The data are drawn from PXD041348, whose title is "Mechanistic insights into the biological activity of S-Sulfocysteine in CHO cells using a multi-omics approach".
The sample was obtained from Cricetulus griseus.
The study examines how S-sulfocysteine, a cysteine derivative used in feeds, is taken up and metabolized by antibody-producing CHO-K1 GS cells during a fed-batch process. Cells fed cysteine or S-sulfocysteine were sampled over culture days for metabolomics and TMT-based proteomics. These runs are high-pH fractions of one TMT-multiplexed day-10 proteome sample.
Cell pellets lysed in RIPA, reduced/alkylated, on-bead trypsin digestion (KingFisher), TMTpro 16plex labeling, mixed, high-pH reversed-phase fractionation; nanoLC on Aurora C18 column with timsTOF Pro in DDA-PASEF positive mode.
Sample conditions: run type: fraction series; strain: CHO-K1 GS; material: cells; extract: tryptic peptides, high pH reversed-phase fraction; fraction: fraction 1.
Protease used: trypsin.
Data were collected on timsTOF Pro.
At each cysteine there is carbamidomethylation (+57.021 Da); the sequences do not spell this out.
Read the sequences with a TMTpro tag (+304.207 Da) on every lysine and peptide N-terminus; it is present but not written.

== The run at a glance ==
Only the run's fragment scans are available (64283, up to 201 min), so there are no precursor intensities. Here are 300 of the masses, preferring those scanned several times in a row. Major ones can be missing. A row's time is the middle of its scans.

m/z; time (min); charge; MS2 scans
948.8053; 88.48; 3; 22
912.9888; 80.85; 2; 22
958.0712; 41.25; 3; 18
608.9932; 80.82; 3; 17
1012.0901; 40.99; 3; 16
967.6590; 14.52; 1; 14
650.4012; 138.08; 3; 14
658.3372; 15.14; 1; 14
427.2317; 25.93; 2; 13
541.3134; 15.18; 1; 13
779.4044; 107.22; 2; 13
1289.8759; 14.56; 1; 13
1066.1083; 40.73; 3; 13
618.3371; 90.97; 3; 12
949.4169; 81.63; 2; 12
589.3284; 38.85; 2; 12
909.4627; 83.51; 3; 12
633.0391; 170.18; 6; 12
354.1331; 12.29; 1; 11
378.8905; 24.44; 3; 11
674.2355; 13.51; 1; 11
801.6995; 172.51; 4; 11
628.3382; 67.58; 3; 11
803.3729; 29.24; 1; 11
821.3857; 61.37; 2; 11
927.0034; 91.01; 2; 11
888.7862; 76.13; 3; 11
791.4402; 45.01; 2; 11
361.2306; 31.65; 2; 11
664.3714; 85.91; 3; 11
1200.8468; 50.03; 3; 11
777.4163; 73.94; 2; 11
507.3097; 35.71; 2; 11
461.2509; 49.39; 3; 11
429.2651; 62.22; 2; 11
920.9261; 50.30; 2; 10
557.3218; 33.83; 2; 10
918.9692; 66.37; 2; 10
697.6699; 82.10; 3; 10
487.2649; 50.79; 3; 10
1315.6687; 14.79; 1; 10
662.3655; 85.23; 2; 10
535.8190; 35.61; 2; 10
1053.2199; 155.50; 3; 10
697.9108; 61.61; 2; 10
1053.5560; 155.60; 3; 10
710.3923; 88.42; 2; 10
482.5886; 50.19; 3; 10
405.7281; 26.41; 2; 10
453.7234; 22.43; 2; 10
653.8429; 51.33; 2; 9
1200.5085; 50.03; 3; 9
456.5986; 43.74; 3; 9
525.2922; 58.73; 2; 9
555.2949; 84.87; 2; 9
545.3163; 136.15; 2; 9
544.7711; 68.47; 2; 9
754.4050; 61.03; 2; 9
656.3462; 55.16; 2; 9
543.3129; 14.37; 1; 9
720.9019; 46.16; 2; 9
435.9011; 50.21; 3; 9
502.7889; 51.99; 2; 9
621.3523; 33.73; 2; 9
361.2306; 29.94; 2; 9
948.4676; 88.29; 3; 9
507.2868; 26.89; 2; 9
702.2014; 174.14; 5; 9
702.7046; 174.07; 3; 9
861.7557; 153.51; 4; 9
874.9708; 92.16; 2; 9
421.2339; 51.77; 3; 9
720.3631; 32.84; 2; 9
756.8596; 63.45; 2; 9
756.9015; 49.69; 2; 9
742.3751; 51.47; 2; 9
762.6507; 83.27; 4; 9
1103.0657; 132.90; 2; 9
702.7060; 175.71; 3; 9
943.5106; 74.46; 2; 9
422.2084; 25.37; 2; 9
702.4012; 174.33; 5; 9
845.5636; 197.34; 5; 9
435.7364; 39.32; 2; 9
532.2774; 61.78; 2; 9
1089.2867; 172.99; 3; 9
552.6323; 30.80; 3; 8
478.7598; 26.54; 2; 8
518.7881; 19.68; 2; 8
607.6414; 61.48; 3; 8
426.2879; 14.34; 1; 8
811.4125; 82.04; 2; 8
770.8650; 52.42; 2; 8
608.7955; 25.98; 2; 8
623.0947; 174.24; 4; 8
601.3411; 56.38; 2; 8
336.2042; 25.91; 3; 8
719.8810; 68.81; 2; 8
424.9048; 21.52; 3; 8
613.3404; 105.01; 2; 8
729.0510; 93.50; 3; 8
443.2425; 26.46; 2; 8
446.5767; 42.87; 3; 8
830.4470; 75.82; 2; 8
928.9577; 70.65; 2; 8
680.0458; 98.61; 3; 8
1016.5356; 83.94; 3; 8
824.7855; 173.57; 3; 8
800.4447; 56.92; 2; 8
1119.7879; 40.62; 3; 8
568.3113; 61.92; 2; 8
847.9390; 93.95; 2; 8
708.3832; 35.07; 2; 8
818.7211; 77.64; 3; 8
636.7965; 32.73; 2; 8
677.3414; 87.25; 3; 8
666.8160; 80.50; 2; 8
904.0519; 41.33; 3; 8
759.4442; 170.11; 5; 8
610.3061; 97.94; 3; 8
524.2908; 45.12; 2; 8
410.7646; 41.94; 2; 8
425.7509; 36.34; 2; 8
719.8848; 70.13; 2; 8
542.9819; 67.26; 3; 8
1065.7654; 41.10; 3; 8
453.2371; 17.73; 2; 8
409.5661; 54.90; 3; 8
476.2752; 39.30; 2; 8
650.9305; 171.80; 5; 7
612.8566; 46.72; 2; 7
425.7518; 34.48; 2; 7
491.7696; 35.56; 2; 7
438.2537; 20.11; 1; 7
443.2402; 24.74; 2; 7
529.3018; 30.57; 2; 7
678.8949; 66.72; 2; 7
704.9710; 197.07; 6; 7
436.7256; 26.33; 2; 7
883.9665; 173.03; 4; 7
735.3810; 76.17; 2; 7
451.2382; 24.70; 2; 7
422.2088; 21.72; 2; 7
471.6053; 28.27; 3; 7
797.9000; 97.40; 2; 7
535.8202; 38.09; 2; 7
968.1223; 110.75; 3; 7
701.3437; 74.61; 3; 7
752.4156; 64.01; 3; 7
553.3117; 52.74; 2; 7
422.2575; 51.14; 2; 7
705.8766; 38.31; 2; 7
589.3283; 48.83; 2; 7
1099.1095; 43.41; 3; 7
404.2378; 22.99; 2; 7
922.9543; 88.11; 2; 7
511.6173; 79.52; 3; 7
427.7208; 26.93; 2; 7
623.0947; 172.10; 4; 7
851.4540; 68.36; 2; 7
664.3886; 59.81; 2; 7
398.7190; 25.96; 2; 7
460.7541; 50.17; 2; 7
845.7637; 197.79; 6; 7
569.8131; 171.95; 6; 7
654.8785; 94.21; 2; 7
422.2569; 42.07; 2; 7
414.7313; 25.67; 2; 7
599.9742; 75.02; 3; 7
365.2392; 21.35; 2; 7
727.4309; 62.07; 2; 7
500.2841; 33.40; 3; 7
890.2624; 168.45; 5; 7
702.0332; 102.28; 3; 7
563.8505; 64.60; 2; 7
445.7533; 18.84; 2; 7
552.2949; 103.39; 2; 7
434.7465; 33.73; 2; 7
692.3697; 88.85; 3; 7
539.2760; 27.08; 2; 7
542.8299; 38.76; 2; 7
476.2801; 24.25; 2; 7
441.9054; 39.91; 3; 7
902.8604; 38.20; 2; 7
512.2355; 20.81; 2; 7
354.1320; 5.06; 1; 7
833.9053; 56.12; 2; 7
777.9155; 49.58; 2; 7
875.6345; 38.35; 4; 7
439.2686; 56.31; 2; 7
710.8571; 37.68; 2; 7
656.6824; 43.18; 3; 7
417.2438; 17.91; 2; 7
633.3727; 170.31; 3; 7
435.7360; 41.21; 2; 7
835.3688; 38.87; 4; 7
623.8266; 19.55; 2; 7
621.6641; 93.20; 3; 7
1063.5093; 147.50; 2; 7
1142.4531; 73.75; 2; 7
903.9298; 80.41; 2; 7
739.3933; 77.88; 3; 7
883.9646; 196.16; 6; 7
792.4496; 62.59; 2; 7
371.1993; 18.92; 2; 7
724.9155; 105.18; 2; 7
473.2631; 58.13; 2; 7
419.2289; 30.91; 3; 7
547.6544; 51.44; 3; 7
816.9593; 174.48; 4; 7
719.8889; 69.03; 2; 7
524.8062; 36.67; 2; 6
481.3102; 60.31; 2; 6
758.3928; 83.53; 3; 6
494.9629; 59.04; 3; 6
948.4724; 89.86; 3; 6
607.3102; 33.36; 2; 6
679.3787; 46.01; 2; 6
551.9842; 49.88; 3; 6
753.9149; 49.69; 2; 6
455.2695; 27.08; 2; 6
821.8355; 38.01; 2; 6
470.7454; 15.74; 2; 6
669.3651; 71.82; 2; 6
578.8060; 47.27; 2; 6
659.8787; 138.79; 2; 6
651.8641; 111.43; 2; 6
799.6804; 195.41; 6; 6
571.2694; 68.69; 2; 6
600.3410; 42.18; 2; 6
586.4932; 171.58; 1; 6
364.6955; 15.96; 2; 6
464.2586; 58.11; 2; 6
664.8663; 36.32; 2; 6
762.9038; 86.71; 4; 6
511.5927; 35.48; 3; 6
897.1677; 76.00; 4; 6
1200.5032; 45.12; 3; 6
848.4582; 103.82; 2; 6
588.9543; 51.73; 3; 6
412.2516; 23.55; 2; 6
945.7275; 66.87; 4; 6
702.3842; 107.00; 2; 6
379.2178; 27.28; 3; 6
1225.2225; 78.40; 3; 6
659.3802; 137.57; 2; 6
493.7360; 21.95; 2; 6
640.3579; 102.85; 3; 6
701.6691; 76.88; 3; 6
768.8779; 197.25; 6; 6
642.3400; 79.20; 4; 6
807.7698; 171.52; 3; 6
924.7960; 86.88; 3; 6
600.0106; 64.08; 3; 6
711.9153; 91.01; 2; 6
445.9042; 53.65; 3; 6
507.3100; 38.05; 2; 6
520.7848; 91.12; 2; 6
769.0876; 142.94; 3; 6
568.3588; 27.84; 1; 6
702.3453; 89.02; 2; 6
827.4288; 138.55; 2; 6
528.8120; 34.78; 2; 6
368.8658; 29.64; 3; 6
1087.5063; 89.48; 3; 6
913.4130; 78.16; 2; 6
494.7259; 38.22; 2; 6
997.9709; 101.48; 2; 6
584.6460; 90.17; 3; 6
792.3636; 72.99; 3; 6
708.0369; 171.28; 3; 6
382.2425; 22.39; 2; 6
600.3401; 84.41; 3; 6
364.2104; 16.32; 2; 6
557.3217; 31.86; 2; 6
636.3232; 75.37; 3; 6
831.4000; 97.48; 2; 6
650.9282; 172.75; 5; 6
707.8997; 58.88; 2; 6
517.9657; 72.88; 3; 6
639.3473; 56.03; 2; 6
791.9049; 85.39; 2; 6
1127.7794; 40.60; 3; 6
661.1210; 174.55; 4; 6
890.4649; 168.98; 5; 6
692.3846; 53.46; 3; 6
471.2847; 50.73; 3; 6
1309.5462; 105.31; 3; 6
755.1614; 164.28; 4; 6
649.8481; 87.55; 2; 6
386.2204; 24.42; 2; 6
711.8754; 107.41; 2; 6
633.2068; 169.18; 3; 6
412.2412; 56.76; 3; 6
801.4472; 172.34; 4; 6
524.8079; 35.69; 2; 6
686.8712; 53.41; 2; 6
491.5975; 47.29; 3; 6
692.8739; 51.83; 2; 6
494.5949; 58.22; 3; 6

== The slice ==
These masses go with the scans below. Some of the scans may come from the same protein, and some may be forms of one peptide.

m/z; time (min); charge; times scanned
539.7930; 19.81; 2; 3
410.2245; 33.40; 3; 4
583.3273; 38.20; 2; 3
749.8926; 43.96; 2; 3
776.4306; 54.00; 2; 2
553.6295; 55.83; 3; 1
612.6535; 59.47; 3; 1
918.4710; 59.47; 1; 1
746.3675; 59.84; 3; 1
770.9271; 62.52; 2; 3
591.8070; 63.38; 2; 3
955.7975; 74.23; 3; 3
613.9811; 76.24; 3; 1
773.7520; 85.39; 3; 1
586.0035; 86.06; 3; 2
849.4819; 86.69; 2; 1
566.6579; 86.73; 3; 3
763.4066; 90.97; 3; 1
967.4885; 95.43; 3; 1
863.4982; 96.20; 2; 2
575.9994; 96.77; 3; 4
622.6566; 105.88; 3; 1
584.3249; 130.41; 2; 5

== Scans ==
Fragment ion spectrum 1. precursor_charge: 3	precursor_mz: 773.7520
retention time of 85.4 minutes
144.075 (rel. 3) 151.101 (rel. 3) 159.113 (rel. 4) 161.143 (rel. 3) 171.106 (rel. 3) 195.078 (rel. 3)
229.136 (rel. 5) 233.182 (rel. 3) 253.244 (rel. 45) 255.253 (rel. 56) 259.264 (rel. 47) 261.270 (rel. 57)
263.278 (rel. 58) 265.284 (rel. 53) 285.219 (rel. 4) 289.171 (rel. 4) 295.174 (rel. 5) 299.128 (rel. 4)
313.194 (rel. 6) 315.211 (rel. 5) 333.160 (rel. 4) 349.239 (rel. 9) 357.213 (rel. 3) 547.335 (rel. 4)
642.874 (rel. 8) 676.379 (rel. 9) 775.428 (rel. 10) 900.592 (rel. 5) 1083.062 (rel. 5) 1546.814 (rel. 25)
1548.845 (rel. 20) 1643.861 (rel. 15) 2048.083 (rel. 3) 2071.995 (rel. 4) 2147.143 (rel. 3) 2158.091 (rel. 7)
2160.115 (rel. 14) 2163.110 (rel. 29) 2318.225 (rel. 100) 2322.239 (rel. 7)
Proposed peptide: IEEPSEEDADVPKPR
Reliability: strong
Identified fragments: y11 = 1546.814 | y12 = 1643.861 | b3 = 676.379 | y5 = 900.592 | b2 = 547.335 | b13 = 2048.083

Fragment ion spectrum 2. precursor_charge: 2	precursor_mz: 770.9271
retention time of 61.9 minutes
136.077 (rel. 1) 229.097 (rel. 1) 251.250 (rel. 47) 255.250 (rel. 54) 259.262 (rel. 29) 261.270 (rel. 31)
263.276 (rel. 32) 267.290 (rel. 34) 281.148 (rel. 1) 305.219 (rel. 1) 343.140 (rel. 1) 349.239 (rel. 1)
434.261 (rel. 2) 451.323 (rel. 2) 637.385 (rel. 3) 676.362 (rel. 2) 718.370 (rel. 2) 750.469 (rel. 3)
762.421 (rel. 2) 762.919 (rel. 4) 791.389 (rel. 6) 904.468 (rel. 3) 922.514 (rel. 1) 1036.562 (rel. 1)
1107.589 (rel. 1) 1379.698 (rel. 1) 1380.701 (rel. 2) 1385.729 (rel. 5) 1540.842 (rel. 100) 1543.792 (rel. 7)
Proposed peptide: EANGDIGEK
Reliability: strong
Identified fragments: p = 1540.842 | b5 = 791.389 | p-NH3^2+ iso1 = 762.919 | y3 = 637.385 | y4 = 750.469 | b6 = 904.468 | p-NH3^2+ = 762.421 | b4 = 676.362 | b1 = 434.261 | y1 = 451.323 | y8 = 1107.589 | y7 = 1036.562 | y6 = 922.514

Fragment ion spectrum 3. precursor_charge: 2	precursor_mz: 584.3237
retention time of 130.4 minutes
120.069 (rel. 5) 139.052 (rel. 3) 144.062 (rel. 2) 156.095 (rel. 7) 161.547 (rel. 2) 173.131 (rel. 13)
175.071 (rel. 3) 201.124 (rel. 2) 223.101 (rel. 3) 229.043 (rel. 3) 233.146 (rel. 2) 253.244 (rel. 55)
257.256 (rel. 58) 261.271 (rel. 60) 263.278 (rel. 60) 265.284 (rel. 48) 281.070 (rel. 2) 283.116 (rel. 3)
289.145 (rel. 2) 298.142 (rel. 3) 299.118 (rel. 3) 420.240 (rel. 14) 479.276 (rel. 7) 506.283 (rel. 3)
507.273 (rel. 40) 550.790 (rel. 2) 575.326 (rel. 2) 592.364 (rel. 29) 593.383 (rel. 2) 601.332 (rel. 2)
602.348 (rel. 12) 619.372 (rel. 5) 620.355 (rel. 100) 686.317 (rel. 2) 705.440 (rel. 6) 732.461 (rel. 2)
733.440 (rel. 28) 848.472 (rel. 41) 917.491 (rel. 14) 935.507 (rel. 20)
Proposed peptide: DSLIDSLT
Reliability: very strong
Identified fragments: b3 = 620.355 | b5 = 848.472 | b2 = 507.273 | a3 = 592.364 | b4 = 733.440 | b6 = 935.507 | b6-H2O = 917.491 | b1 = 420.240 | b3-H2O = 602.348 | a2 = 479.276 | a4 = 705.440 | p-H2O^2+ = 575.326 | y2 = 233.146 | internal SL = 201.124

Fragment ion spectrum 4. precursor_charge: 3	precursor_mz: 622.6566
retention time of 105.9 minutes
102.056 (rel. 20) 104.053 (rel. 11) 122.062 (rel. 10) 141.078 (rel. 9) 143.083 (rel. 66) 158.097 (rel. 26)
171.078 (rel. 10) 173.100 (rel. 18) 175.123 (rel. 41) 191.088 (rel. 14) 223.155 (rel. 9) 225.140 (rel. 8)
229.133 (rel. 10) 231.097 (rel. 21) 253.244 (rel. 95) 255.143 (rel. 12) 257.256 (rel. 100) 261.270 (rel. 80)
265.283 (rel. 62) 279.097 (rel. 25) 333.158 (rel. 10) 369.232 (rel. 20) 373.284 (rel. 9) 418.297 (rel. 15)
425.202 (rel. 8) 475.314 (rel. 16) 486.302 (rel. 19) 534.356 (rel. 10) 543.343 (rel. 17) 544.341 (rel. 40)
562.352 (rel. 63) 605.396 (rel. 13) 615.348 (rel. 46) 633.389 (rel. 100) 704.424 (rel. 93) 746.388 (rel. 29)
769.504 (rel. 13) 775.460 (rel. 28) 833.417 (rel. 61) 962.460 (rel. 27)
Proposed peptide: LGSAAAEESMETLPR
Reliability: very strong
Identified fragments: b4 = 633.389 | b5 = 704.424 | internal AA = 143.083 | b3 = 562.352 | y7 = 833.417 | y5 = 615.348 | b3-H2O = 544.341 | y6 = 746.388 | b6 = 775.460 | y8 = 962.460 | internal ET = 231.097 | imm E = 102.056 | y4 = 486.302 | b2 = 475.314 | b1 = 418.297 | a4 = 605.396 | y2-NH3 = 255.143 | imm M = 104.053 | a3 = 534.356

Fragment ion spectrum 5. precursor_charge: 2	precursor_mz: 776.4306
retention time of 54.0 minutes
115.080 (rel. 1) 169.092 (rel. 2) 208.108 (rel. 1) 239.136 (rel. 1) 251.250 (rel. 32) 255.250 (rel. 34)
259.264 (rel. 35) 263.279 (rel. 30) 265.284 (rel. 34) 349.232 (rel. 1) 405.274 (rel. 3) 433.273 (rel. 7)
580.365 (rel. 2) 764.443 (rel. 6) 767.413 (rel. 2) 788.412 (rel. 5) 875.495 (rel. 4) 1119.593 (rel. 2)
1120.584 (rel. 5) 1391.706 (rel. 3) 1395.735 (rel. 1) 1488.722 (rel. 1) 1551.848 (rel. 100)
Proposed peptide: QPEEPESK
Reliability: strong
Identified fragments: p = 1551.848 | b1 = 433.273 | y4 = 764.443 | b4 = 788.412 | y5-H2O = 875.495 | a1 = 405.274 | p-H2O^2+ = 767.413 | y7 = 1119.593

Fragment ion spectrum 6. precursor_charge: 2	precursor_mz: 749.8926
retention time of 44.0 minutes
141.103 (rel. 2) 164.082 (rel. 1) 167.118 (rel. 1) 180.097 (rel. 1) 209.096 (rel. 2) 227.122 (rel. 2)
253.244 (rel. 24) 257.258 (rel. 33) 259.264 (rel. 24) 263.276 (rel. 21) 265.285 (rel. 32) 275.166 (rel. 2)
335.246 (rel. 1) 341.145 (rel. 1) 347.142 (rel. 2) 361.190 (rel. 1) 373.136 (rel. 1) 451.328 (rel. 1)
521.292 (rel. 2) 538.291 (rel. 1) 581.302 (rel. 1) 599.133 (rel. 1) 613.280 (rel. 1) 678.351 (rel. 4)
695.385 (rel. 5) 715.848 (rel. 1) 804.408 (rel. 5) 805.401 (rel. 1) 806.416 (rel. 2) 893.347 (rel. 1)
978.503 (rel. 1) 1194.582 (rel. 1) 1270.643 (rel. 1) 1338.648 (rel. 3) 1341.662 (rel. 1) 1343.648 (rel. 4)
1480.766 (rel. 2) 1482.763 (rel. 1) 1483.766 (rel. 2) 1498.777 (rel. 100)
Proposed peptide: SEPGEPPPASAR
Reliability: weak
Identified fragments: p = 1498.777 | y7 = 695.385 | b5 = 804.408 | y7-NH3 = 678.351 | y8-H2O = 806.416 | b2 = 521.292 | y6-NH3 = 581.302 | y10 = 978.503

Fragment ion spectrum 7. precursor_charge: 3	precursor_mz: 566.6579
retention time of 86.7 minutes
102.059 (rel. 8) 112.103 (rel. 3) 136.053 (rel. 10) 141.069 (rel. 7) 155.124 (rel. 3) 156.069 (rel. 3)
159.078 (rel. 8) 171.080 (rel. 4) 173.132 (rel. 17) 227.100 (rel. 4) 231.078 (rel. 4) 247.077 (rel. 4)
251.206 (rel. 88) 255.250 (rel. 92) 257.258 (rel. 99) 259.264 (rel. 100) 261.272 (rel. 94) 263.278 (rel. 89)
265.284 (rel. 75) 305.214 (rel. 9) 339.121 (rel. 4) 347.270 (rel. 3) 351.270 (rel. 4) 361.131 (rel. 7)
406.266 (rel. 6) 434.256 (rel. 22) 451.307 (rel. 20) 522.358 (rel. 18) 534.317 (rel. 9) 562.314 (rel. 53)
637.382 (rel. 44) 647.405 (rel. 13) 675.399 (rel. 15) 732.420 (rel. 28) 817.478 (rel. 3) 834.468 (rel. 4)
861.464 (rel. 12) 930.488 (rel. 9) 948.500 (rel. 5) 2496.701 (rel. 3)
Proposed peptide: EQLGESIDAK
Reliability: very strong
Identified fragments: b2 = 562.314 | y3 = 637.382 | b4 = 732.420 | b1 = 434.256 | y2 = 522.358 | b3 = 675.399 | a3 = 647.405 | b5 = 861.464 | a2 = 534.317 | b6-H2O = 930.488 | tag ion = 305.214 | a1 = 406.266 | b6 = 948.500

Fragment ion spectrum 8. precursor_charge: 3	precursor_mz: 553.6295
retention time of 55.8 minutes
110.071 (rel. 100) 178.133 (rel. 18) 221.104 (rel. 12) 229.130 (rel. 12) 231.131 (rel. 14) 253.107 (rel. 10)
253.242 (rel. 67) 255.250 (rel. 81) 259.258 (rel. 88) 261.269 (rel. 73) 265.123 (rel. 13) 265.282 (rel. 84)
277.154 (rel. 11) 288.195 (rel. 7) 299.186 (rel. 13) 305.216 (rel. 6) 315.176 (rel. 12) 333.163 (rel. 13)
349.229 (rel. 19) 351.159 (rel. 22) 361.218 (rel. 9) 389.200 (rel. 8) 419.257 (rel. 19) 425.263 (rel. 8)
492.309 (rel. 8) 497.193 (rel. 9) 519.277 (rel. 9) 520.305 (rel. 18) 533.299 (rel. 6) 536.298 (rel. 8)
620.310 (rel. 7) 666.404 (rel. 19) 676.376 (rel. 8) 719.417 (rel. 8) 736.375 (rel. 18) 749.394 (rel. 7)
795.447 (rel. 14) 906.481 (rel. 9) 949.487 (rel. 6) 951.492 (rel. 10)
Proposed peptide: NTTDQELQHIR
Reliability: very strong
Identified fragments: imm H = 110.071 | y5 = 666.404 | b1 = 419.257 | b4 = 736.375 | b2 = 520.305 | y6 = 795.447 | y7-NH3 = 906.481 | a2 = 492.309 | y4-NH3 = 536.298 | y3 = 425.263 | tag ion = 305.216

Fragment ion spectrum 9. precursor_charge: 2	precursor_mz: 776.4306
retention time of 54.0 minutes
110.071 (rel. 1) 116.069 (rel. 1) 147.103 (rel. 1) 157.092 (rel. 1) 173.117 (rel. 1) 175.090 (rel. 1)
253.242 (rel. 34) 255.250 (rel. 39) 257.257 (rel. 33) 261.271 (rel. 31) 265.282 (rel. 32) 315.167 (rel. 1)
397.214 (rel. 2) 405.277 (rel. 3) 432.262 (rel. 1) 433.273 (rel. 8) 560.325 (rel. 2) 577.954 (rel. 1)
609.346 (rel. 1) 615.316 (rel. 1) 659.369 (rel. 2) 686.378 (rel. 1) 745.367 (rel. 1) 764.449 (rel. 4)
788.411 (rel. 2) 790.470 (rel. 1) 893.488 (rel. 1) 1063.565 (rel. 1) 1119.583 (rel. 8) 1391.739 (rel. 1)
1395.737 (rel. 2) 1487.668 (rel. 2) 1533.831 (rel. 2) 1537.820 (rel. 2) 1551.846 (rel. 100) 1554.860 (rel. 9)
The same precursor as scan 5 and at about the same time. Recurring here: scan 5's b1, b4, y4 and y7.
Proposed peptide: QPEEPESK
Reliability: strong
Identified fragments: p = 1551.846 | y7 = 1119.583 | b1 = 433.273 | y4 = 764.449 | a1 = 405.277 | b3 = 659.369 | b4 = 788.411 | y5 = 893.488

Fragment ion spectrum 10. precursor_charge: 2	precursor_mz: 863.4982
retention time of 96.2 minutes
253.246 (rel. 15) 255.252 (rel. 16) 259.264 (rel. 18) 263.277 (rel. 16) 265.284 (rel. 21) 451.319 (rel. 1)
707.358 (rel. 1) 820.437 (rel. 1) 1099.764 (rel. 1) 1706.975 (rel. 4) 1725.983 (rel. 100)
Proposed peptide: SDAELQEVVK
Reliability: strong
Identified fragments: p = 1725.983 | b5 = 820.437 | b4 = 707.358 | y1 = 451.319

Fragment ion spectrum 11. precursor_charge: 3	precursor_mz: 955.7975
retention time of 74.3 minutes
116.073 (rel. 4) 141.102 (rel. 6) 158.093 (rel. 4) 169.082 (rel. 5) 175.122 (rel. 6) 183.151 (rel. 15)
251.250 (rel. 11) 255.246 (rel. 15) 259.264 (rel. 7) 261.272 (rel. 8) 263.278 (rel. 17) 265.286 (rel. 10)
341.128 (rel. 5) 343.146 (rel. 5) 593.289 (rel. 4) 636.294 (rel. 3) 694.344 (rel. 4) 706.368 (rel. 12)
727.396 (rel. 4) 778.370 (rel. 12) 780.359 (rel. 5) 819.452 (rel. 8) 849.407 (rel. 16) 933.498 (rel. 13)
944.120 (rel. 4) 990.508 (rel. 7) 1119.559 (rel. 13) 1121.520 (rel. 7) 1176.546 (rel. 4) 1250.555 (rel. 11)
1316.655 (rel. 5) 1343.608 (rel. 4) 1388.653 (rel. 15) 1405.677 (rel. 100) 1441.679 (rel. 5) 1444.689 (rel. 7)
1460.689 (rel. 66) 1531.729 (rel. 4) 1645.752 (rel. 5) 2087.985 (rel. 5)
Proposed peptide: SEGQLNGETNAPIEGSQAGDTAASTR
Reliability: very strong
Identified fragments: b11 = 1405.677 | y15 = 1460.689 | y9 = 849.407 | b11-NH3 = 1388.653 | b6 = 933.498 | b8 = 1119.559 | b4 = 706.368 | y8 = 778.370 | y13 = 1250.555 | b5 = 819.452 | b7 = 990.508 | y12 = 1121.520 | y1 = 175.122 | b10-H2O = 1316.655 | b18 = 2087.985 | y17 = 1645.752 | y16 = 1531.729 | y1-NH3 = 158.093

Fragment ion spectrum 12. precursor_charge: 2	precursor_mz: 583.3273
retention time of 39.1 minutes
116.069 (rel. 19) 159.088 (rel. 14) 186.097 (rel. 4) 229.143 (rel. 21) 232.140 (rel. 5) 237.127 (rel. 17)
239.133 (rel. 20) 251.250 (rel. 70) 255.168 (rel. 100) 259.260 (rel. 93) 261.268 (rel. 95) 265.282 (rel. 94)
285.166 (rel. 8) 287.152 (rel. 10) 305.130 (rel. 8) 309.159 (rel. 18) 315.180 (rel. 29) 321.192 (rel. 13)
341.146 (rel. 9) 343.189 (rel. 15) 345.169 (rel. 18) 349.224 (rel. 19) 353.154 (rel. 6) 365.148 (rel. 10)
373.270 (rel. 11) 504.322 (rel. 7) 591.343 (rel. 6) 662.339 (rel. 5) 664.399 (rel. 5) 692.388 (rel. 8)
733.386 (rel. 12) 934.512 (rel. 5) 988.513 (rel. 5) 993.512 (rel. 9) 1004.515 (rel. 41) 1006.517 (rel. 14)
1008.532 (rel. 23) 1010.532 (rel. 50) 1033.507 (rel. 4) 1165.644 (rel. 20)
Proposed peptide: QASTLEGR
Reliability: strong
Identified fragments: p = 1165.644 | y7 = 733.386 | b4 = 692.388 | b3 = 591.343 | b6 = 934.512 | y6 = 662.339 | y2 = 232.140

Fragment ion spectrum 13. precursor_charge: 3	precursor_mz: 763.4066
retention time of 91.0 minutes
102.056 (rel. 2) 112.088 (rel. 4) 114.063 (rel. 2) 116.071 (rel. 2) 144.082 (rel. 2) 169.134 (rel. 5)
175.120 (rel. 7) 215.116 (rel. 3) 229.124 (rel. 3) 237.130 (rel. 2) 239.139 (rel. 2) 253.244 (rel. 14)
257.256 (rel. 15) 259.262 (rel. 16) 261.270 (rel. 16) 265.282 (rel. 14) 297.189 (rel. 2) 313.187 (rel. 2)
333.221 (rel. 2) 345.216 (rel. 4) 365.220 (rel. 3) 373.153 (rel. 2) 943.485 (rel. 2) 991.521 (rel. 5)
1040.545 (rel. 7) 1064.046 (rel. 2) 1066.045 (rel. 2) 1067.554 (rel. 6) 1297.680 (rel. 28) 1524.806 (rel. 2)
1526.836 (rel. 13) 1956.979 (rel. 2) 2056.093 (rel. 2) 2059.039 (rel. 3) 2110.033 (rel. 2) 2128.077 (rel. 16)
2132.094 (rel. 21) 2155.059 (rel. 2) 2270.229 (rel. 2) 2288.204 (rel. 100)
Proposed peptide: EVTELDTRPPVSEAEVGR
Reliability: weak
Identified fragments: p = 2288.204 | y12 = 1297.680 | y10 = 1040.545 | y1 = 175.120 | b6 = 991.521 | imm R-NH3 = 112.088 | y2-NH3 = 215.116 | b11-NH3 = 1524.806 | imm E = 102.056 | y9 = 943.485

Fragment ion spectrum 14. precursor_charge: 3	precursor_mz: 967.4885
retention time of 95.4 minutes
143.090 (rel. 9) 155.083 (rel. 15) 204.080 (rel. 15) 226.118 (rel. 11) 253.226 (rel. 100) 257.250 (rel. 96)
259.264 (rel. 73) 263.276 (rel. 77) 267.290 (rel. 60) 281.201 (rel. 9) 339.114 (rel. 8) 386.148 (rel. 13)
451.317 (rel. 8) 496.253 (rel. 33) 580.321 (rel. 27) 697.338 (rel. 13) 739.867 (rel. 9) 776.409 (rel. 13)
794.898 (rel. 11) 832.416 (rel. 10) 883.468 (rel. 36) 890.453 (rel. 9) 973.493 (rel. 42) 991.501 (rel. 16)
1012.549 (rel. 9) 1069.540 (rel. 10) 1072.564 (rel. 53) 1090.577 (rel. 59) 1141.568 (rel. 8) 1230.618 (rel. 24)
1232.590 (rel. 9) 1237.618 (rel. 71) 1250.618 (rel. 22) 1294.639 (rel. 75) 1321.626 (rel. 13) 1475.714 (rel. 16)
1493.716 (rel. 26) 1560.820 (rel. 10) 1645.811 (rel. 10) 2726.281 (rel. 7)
Proposed peptide: DVEQNTVCAATIGPAGESSEEK
Reliability: very strong
Identified fragments: y10 = 1294.639 | y9 = 1237.618 | b7 = 1090.577 | b7-H2O = 1072.564 | b6-H2O = 973.493 | y5 = 883.468 | b11 = 1493.716 | b11-H2O = 1475.714 | b6 = 991.501 | internal GP = 155.083 | b4 = 776.409 | b9 = 1321.626 | internal GPA = 226.118 | y7 = 1069.540 | b13-H2O = 1645.811 | b5 = 890.453 | b8-H2O = 1232.590 | y1 = 451.317

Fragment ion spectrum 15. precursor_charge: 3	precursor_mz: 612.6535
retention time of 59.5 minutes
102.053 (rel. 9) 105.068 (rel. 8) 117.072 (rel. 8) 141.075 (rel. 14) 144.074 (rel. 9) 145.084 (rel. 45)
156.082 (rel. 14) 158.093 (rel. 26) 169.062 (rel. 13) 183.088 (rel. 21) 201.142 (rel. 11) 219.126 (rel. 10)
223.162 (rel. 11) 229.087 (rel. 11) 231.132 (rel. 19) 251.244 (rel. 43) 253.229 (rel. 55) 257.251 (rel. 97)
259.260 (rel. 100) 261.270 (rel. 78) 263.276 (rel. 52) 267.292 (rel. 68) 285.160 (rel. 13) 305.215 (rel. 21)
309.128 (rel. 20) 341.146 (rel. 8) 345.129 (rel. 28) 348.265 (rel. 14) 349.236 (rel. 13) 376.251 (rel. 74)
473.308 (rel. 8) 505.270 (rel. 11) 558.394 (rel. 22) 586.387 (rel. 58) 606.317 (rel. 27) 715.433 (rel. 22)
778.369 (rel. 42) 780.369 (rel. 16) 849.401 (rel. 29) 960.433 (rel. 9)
Compared with scan 11, the neutral mass is about 1029.43 Da lighter. Recurring here: scan 11's y8 and y9. Moved by the same mass: that scan's b11 to 376.251 (b1 here).
Proposed peptide: APIEGSQAGDTAASTR
Reliability: very strong
Identified fragments: b1 = 376.251 | b3 = 586.387 | y8 = 778.369 | y9 = 849.401 | y6 = 606.317 | y1-NH3 = 158.093 | b4 = 715.433 | a3 = 558.394 | tag ion = 305.215 | y5 = 505.270 | y10-NH3 = 960.433 | b2 = 473.308

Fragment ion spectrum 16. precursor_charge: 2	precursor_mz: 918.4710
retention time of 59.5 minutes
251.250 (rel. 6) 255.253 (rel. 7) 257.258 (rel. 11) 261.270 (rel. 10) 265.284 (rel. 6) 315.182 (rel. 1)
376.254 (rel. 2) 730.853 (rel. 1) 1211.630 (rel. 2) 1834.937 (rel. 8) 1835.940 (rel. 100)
Proposed peptide: APIEGSQAGDTAASTR
Reliability: weak
Identified fragments: p = 1835.940 | b1 = 376.254 | y15^2+ = 730.853

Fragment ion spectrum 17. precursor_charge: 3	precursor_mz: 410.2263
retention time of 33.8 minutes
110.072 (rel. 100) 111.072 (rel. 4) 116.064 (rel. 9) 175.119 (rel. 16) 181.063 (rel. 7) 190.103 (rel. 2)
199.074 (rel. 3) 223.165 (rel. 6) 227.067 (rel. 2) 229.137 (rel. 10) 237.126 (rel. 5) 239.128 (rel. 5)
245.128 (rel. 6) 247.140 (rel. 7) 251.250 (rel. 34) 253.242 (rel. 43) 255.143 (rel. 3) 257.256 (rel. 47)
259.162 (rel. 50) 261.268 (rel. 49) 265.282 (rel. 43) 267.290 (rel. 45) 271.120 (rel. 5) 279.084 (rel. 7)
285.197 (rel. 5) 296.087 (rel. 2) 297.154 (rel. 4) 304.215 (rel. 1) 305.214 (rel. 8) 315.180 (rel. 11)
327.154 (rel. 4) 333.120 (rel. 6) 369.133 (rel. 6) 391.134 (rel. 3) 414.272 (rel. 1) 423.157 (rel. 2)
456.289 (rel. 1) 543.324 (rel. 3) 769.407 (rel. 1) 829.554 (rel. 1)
Proposed peptide: HEDSAIPR
Reliability: strong
Identified fragments: imm H = 110.072 | y1 = 175.119 | tag ion = 305.214 | y2-NH3 = 255.143 | y5 = 543.324 | y4 = 456.289 | a1 = 414.272

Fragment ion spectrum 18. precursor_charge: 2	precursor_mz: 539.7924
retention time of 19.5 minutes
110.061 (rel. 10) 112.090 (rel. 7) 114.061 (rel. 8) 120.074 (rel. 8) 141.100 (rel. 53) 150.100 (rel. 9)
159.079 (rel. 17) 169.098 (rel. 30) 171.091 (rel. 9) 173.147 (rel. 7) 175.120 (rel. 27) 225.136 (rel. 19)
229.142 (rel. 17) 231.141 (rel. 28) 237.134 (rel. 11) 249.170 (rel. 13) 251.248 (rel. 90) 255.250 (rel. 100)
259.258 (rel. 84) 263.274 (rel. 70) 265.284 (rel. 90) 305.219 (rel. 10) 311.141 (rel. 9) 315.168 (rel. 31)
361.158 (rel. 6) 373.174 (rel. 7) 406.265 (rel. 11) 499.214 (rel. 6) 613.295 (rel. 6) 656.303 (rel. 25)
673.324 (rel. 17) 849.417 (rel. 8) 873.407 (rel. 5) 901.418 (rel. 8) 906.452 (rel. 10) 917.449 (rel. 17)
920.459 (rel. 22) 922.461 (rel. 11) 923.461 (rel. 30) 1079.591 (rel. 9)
Proposed peptide: no peptide assigned

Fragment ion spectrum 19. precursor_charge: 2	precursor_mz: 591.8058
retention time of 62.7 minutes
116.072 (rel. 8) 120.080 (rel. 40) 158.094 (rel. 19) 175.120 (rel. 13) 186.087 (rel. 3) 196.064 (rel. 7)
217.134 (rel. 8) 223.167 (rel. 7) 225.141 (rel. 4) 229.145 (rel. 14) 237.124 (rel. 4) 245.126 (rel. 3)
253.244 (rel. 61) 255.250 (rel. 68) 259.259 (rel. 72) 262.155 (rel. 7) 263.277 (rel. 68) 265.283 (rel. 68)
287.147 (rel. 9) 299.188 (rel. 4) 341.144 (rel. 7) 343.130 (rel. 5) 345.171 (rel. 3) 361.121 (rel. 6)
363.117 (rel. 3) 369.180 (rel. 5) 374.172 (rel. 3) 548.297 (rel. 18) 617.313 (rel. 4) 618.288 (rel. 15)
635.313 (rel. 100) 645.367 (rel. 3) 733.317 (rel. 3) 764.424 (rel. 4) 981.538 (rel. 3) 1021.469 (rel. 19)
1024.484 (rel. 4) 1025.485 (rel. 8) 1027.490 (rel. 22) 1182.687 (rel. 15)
Proposed peptide: QDPFESR
Reliability: strong
Identified fragments: y5 = 635.313 | imm F = 120.080 | y1-NH3 = 158.094 | b2 = 548.297 | y5-NH3 = 618.288 | y1 = 175.120 | y2 = 262.155 | y5-H2O = 617.313 | y2-NH3 = 245.126 | y6-NH3 = 733.317 | y3-NH3 = 374.172

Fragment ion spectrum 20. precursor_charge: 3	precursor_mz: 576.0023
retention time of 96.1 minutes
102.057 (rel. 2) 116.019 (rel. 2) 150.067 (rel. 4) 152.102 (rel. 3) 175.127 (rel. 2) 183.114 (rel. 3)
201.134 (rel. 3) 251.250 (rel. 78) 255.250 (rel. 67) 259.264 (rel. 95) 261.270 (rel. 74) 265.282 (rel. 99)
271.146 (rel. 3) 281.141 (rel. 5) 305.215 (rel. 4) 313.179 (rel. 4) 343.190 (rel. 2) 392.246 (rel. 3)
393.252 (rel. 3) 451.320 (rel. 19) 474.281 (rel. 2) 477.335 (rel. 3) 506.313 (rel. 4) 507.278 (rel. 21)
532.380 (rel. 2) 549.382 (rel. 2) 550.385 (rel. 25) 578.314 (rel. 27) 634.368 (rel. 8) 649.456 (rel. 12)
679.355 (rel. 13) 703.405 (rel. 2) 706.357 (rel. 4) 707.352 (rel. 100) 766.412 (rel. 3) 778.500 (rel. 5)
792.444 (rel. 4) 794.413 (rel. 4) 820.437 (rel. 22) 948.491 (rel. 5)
Same neutral mass as scan 10, in a different charge state and at about the same time. Shared peaks include scan 10's b4, b5 and y1.
Proposed peptide: SDAELQEVVK
Reliability: very strong
Identified fragments: b4 = 707.352 | b3 = 578.314 | y2 = 550.385 | b5 = 820.437 | b2 = 507.278 | y1 = 451.320 | a4 = 679.355 | y3 = 649.456 | b6 = 948.491 | y4 = 778.500 | a5 = 792.444 | tag ion = 305.215 | b1 = 392.246 | y2-H2O = 532.380

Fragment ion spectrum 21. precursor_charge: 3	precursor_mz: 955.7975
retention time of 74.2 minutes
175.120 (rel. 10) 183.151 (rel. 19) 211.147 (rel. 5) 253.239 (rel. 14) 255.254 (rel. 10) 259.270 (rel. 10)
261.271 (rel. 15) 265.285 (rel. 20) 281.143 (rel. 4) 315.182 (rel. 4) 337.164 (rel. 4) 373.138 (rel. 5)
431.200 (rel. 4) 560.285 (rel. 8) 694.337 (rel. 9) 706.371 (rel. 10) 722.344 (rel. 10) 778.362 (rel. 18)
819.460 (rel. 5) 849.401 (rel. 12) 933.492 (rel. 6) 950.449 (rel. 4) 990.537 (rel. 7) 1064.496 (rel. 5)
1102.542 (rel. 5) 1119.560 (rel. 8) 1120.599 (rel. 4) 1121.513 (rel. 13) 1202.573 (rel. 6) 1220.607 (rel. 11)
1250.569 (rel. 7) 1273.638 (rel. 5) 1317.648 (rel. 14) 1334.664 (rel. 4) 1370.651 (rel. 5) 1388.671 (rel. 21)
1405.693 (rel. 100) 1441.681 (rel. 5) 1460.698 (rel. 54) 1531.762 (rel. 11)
The same precursor as scan 11 and at about the same time. The peaks in common include that scan's b11, y1, y8, y9, y12, y13, y15 and y16.
Proposed peptide: SEGQLNGETNAPIEGSQAGDTAASTR
Reliability: very strong
Identified fragments: b11 = 1405.693 | y15 = 1460.698 | b11-NH3 = 1388.671 | y8 = 778.362 | b10-NH3 = 1317.648 | y12 = 1121.513 | y9 = 849.401 | b9 = 1220.607 | y16 = 1531.762 | b4 = 706.371 | y15-NH3^2+ = 722.344 | y1 = 175.120 | b8 = 1119.560 | y13 = 1250.569 | b7 = 990.537 | b6 = 933.492 | y11 = 1064.496 | b5 = 819.460 | b8-NH3 = 1102.542 | b10 = 1334.664

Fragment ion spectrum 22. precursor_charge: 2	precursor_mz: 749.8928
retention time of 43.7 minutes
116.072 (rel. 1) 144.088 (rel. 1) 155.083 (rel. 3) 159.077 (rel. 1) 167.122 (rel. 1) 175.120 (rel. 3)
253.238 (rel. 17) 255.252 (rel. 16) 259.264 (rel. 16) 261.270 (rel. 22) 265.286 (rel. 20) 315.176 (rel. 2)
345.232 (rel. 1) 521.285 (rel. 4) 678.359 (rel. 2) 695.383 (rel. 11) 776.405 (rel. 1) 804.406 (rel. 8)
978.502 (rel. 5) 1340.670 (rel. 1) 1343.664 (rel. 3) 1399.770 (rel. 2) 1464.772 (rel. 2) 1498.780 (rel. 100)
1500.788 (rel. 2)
Proposed peptide: SEPGEPPPASAR
Reliability: moderate
Identified fragments: p = 1498.780 | y7 = 695.383 | b5 = 804.406 | y10 = 978.502 | b2 = 521.285 | y1 = 175.120 | y3-H2O = 315.176 | y7-NH3 = 678.359

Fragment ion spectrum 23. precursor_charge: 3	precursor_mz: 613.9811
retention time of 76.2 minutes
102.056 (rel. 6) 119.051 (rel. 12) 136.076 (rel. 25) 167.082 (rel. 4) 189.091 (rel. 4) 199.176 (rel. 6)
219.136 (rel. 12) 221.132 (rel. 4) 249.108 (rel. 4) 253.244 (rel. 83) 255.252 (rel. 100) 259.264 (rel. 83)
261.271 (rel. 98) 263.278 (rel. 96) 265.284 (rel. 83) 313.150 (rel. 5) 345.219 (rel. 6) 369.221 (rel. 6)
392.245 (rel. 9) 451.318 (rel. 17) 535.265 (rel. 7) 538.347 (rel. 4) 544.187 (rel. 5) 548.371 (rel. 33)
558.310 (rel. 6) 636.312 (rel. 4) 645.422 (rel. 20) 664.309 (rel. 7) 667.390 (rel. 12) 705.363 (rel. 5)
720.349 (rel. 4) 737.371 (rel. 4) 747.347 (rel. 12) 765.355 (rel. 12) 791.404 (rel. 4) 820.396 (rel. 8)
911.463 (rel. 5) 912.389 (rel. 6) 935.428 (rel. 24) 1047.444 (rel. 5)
Proposed peptide: SPSEDDMEPPK
Reliability: strong
Identified fragments: y2 = 548.371 | b6 = 935.428 | y3 = 645.422 | y1 = 451.318 | b1 = 392.245 | b5 = 820.396 | imm E = 102.056

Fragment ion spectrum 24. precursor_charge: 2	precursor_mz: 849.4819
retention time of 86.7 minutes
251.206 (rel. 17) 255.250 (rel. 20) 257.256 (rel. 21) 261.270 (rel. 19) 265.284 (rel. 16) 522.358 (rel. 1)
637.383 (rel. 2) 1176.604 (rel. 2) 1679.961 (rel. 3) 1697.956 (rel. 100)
Proposed peptide: EQLGESIDAK
Reliability: weak
Identified fragments: p = 1697.956 | b8 = 1176.604 | y3 = 637.383 | y2 = 522.358

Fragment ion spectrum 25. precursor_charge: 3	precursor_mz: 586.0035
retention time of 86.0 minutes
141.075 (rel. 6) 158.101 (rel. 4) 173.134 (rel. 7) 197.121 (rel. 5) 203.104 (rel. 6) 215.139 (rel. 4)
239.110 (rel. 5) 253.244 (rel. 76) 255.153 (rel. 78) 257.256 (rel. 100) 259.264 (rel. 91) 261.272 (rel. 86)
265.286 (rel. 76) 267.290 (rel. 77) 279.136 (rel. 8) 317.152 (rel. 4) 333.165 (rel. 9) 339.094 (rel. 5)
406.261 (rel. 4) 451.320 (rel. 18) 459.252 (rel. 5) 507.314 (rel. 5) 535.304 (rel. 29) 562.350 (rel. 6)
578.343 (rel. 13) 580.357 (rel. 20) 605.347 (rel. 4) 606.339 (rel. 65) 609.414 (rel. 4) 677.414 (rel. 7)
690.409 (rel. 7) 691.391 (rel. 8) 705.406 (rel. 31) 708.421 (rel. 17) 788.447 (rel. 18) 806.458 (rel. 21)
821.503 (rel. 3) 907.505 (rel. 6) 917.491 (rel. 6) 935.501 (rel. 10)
Proposed peptide: TEAVTEIQEK
Reliability: very strong
Identified fragments: b3 = 606.339 | b4 = 705.406 | b2 = 535.304 | b5 = 806.458 | y2 = 580.357 | b5-H2O = 788.447 | y1 = 451.320 | y3 = 708.421 | a3 = 578.343 | b6 = 935.501 | y3-NH3 = 691.391 | y3-H2O = 690.409 | a4 = 677.414 | b6-H2O = 917.491 | a6 = 907.505 | y2-H2O = 562.350 | a2 = 507.314 | b1 = 406.261 | y4 = 821.503

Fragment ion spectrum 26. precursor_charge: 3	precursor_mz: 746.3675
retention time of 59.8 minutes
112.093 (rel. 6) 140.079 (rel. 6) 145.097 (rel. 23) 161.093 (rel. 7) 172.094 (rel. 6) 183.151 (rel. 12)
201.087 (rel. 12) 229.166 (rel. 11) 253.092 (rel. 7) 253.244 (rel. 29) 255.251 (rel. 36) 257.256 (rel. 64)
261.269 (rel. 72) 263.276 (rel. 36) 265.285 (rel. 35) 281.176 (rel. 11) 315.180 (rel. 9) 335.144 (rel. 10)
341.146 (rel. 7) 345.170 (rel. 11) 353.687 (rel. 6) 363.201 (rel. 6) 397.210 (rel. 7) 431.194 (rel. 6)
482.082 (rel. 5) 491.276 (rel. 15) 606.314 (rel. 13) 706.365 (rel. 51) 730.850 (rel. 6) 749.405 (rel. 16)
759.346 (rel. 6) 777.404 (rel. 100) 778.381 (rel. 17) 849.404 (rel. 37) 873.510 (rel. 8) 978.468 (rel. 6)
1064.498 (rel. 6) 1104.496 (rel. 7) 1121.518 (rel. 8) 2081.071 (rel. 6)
Compared with scan 15, the neutral mass is about 401.14 Da heavier. The peaks in common include scan 15's y6, y8 and y9. Shifted by that mass: scan 15's b1 to 777.404 (b5 here).
Proposed peptide: GETNAPIEGSQAGDTAASTR
Reliability: strong
Identified fragments: b5 = 777.404 | b4 = 706.365 | y9 = 849.404 | y8 = 778.381 | a5 = 749.405 | b2 = 491.276 | y6 = 606.314 | y12 = 1121.518 | internal PIEG = 397.210 | y12-NH3 = 1104.496 | y11 = 1064.498 | y15^2+ = 730.850 | y3 = 363.201

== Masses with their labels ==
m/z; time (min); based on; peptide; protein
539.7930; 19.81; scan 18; unknown; -
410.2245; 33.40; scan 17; HEDSAIPR; Cdc5l
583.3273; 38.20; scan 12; QASTLEGR; Exosome complex exonuclease RRP44 (A0A8C2MWB4)
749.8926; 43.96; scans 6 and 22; SEPGEPPPASAR (uncertain); Fragile X mental retardation syndrome-related protein 2 (G3GY70), if the peptide is right
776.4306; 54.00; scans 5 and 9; QPEEPESK; Son
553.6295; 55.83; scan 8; NTTDQELQHIR; Eif6
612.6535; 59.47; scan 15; APIEGSQAGDTAASTR; Son
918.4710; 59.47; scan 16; APIEGSQAGDTAASTR (uncertain); Son, if the peptide is right
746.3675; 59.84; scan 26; GETNAPIEGSQAGDTAASTR; Son
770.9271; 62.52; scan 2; EANGDIGEK; Nucleolar RNA helicase 2 (A0A8C2MB35)
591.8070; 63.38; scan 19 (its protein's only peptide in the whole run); QDPFESR; Oxysterol-binding protein (A0A061IBL5) (rests on one peptide)
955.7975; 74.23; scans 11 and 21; SEGQLNGETNAPIEGSQAGDTAASTR; Son
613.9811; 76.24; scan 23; SPSEDDMEPPK; Nucleolar RNA helicase 2 (A0A8C2MB35)
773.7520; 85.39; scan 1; IEEPSEEDADVPKPR; Nucleolar RNA helicase 2 (A0A8C2MB35)
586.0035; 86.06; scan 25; TEAVTEIQEK; Nucleolar RNA helicase 2 (A0A8C2MB35)
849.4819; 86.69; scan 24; EQLGESIDAK (uncertain); Nucleolar RNA helicase 2 (A0A8C2MB35), if the peptide is right
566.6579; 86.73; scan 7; EQLGESIDAK; Nucleolar RNA helicase 2 (A0A8C2MB35)
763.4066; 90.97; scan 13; EVTELDTRPPVSEAEVGR (uncertain); Son, if the peptide is right
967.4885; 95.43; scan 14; DVEQNTVCAATIGPAGESSEEK; Son
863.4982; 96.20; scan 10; SDAELQEVVK; Cdc5l
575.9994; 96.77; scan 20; SDAELQEVVK; Cdc5l
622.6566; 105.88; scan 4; LGSAAAEESMETLPR; Nucleolar RNA helicase 2 (A0A8C2MB35)
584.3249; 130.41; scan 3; DSLIDSLT; Eif6

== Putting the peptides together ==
- Scans 1, 2, 4, 7, 23 and 25: 6 peptides of Nucleolar RNA helicase 2 (LOC100774208, A0A8C2MB35). These scans cover residues 11-25, 59-69, 112-126, 133-141, 654-663 and 682-691 of its 772 residues. Scan 24 may belong here too.
- Scans 3 and 8: 2 peptides of Eukaryotic translation initiation factor 6 (Eif6, G3HAQ2). These scans cover residues 75-85 and 238-245 of its 245 residues.
- Scans 5, 9, 11, 14, 15, 21 and 26: 5 peptides of Protein SON isoform X2 (Son, A0A9J7JPR0). These scans cover residues 29-54, 132-139 and 1569-1590 of its 2480 residues. Scans 13 and 16 may belong here too.
- Scans 10, 17 and 20: 2 peptides of Cell division cycle 5-like protein (Cdc5l, A0A9J7EZX4). These scans cover residues 303-312 and 758-765 of its 802 residues.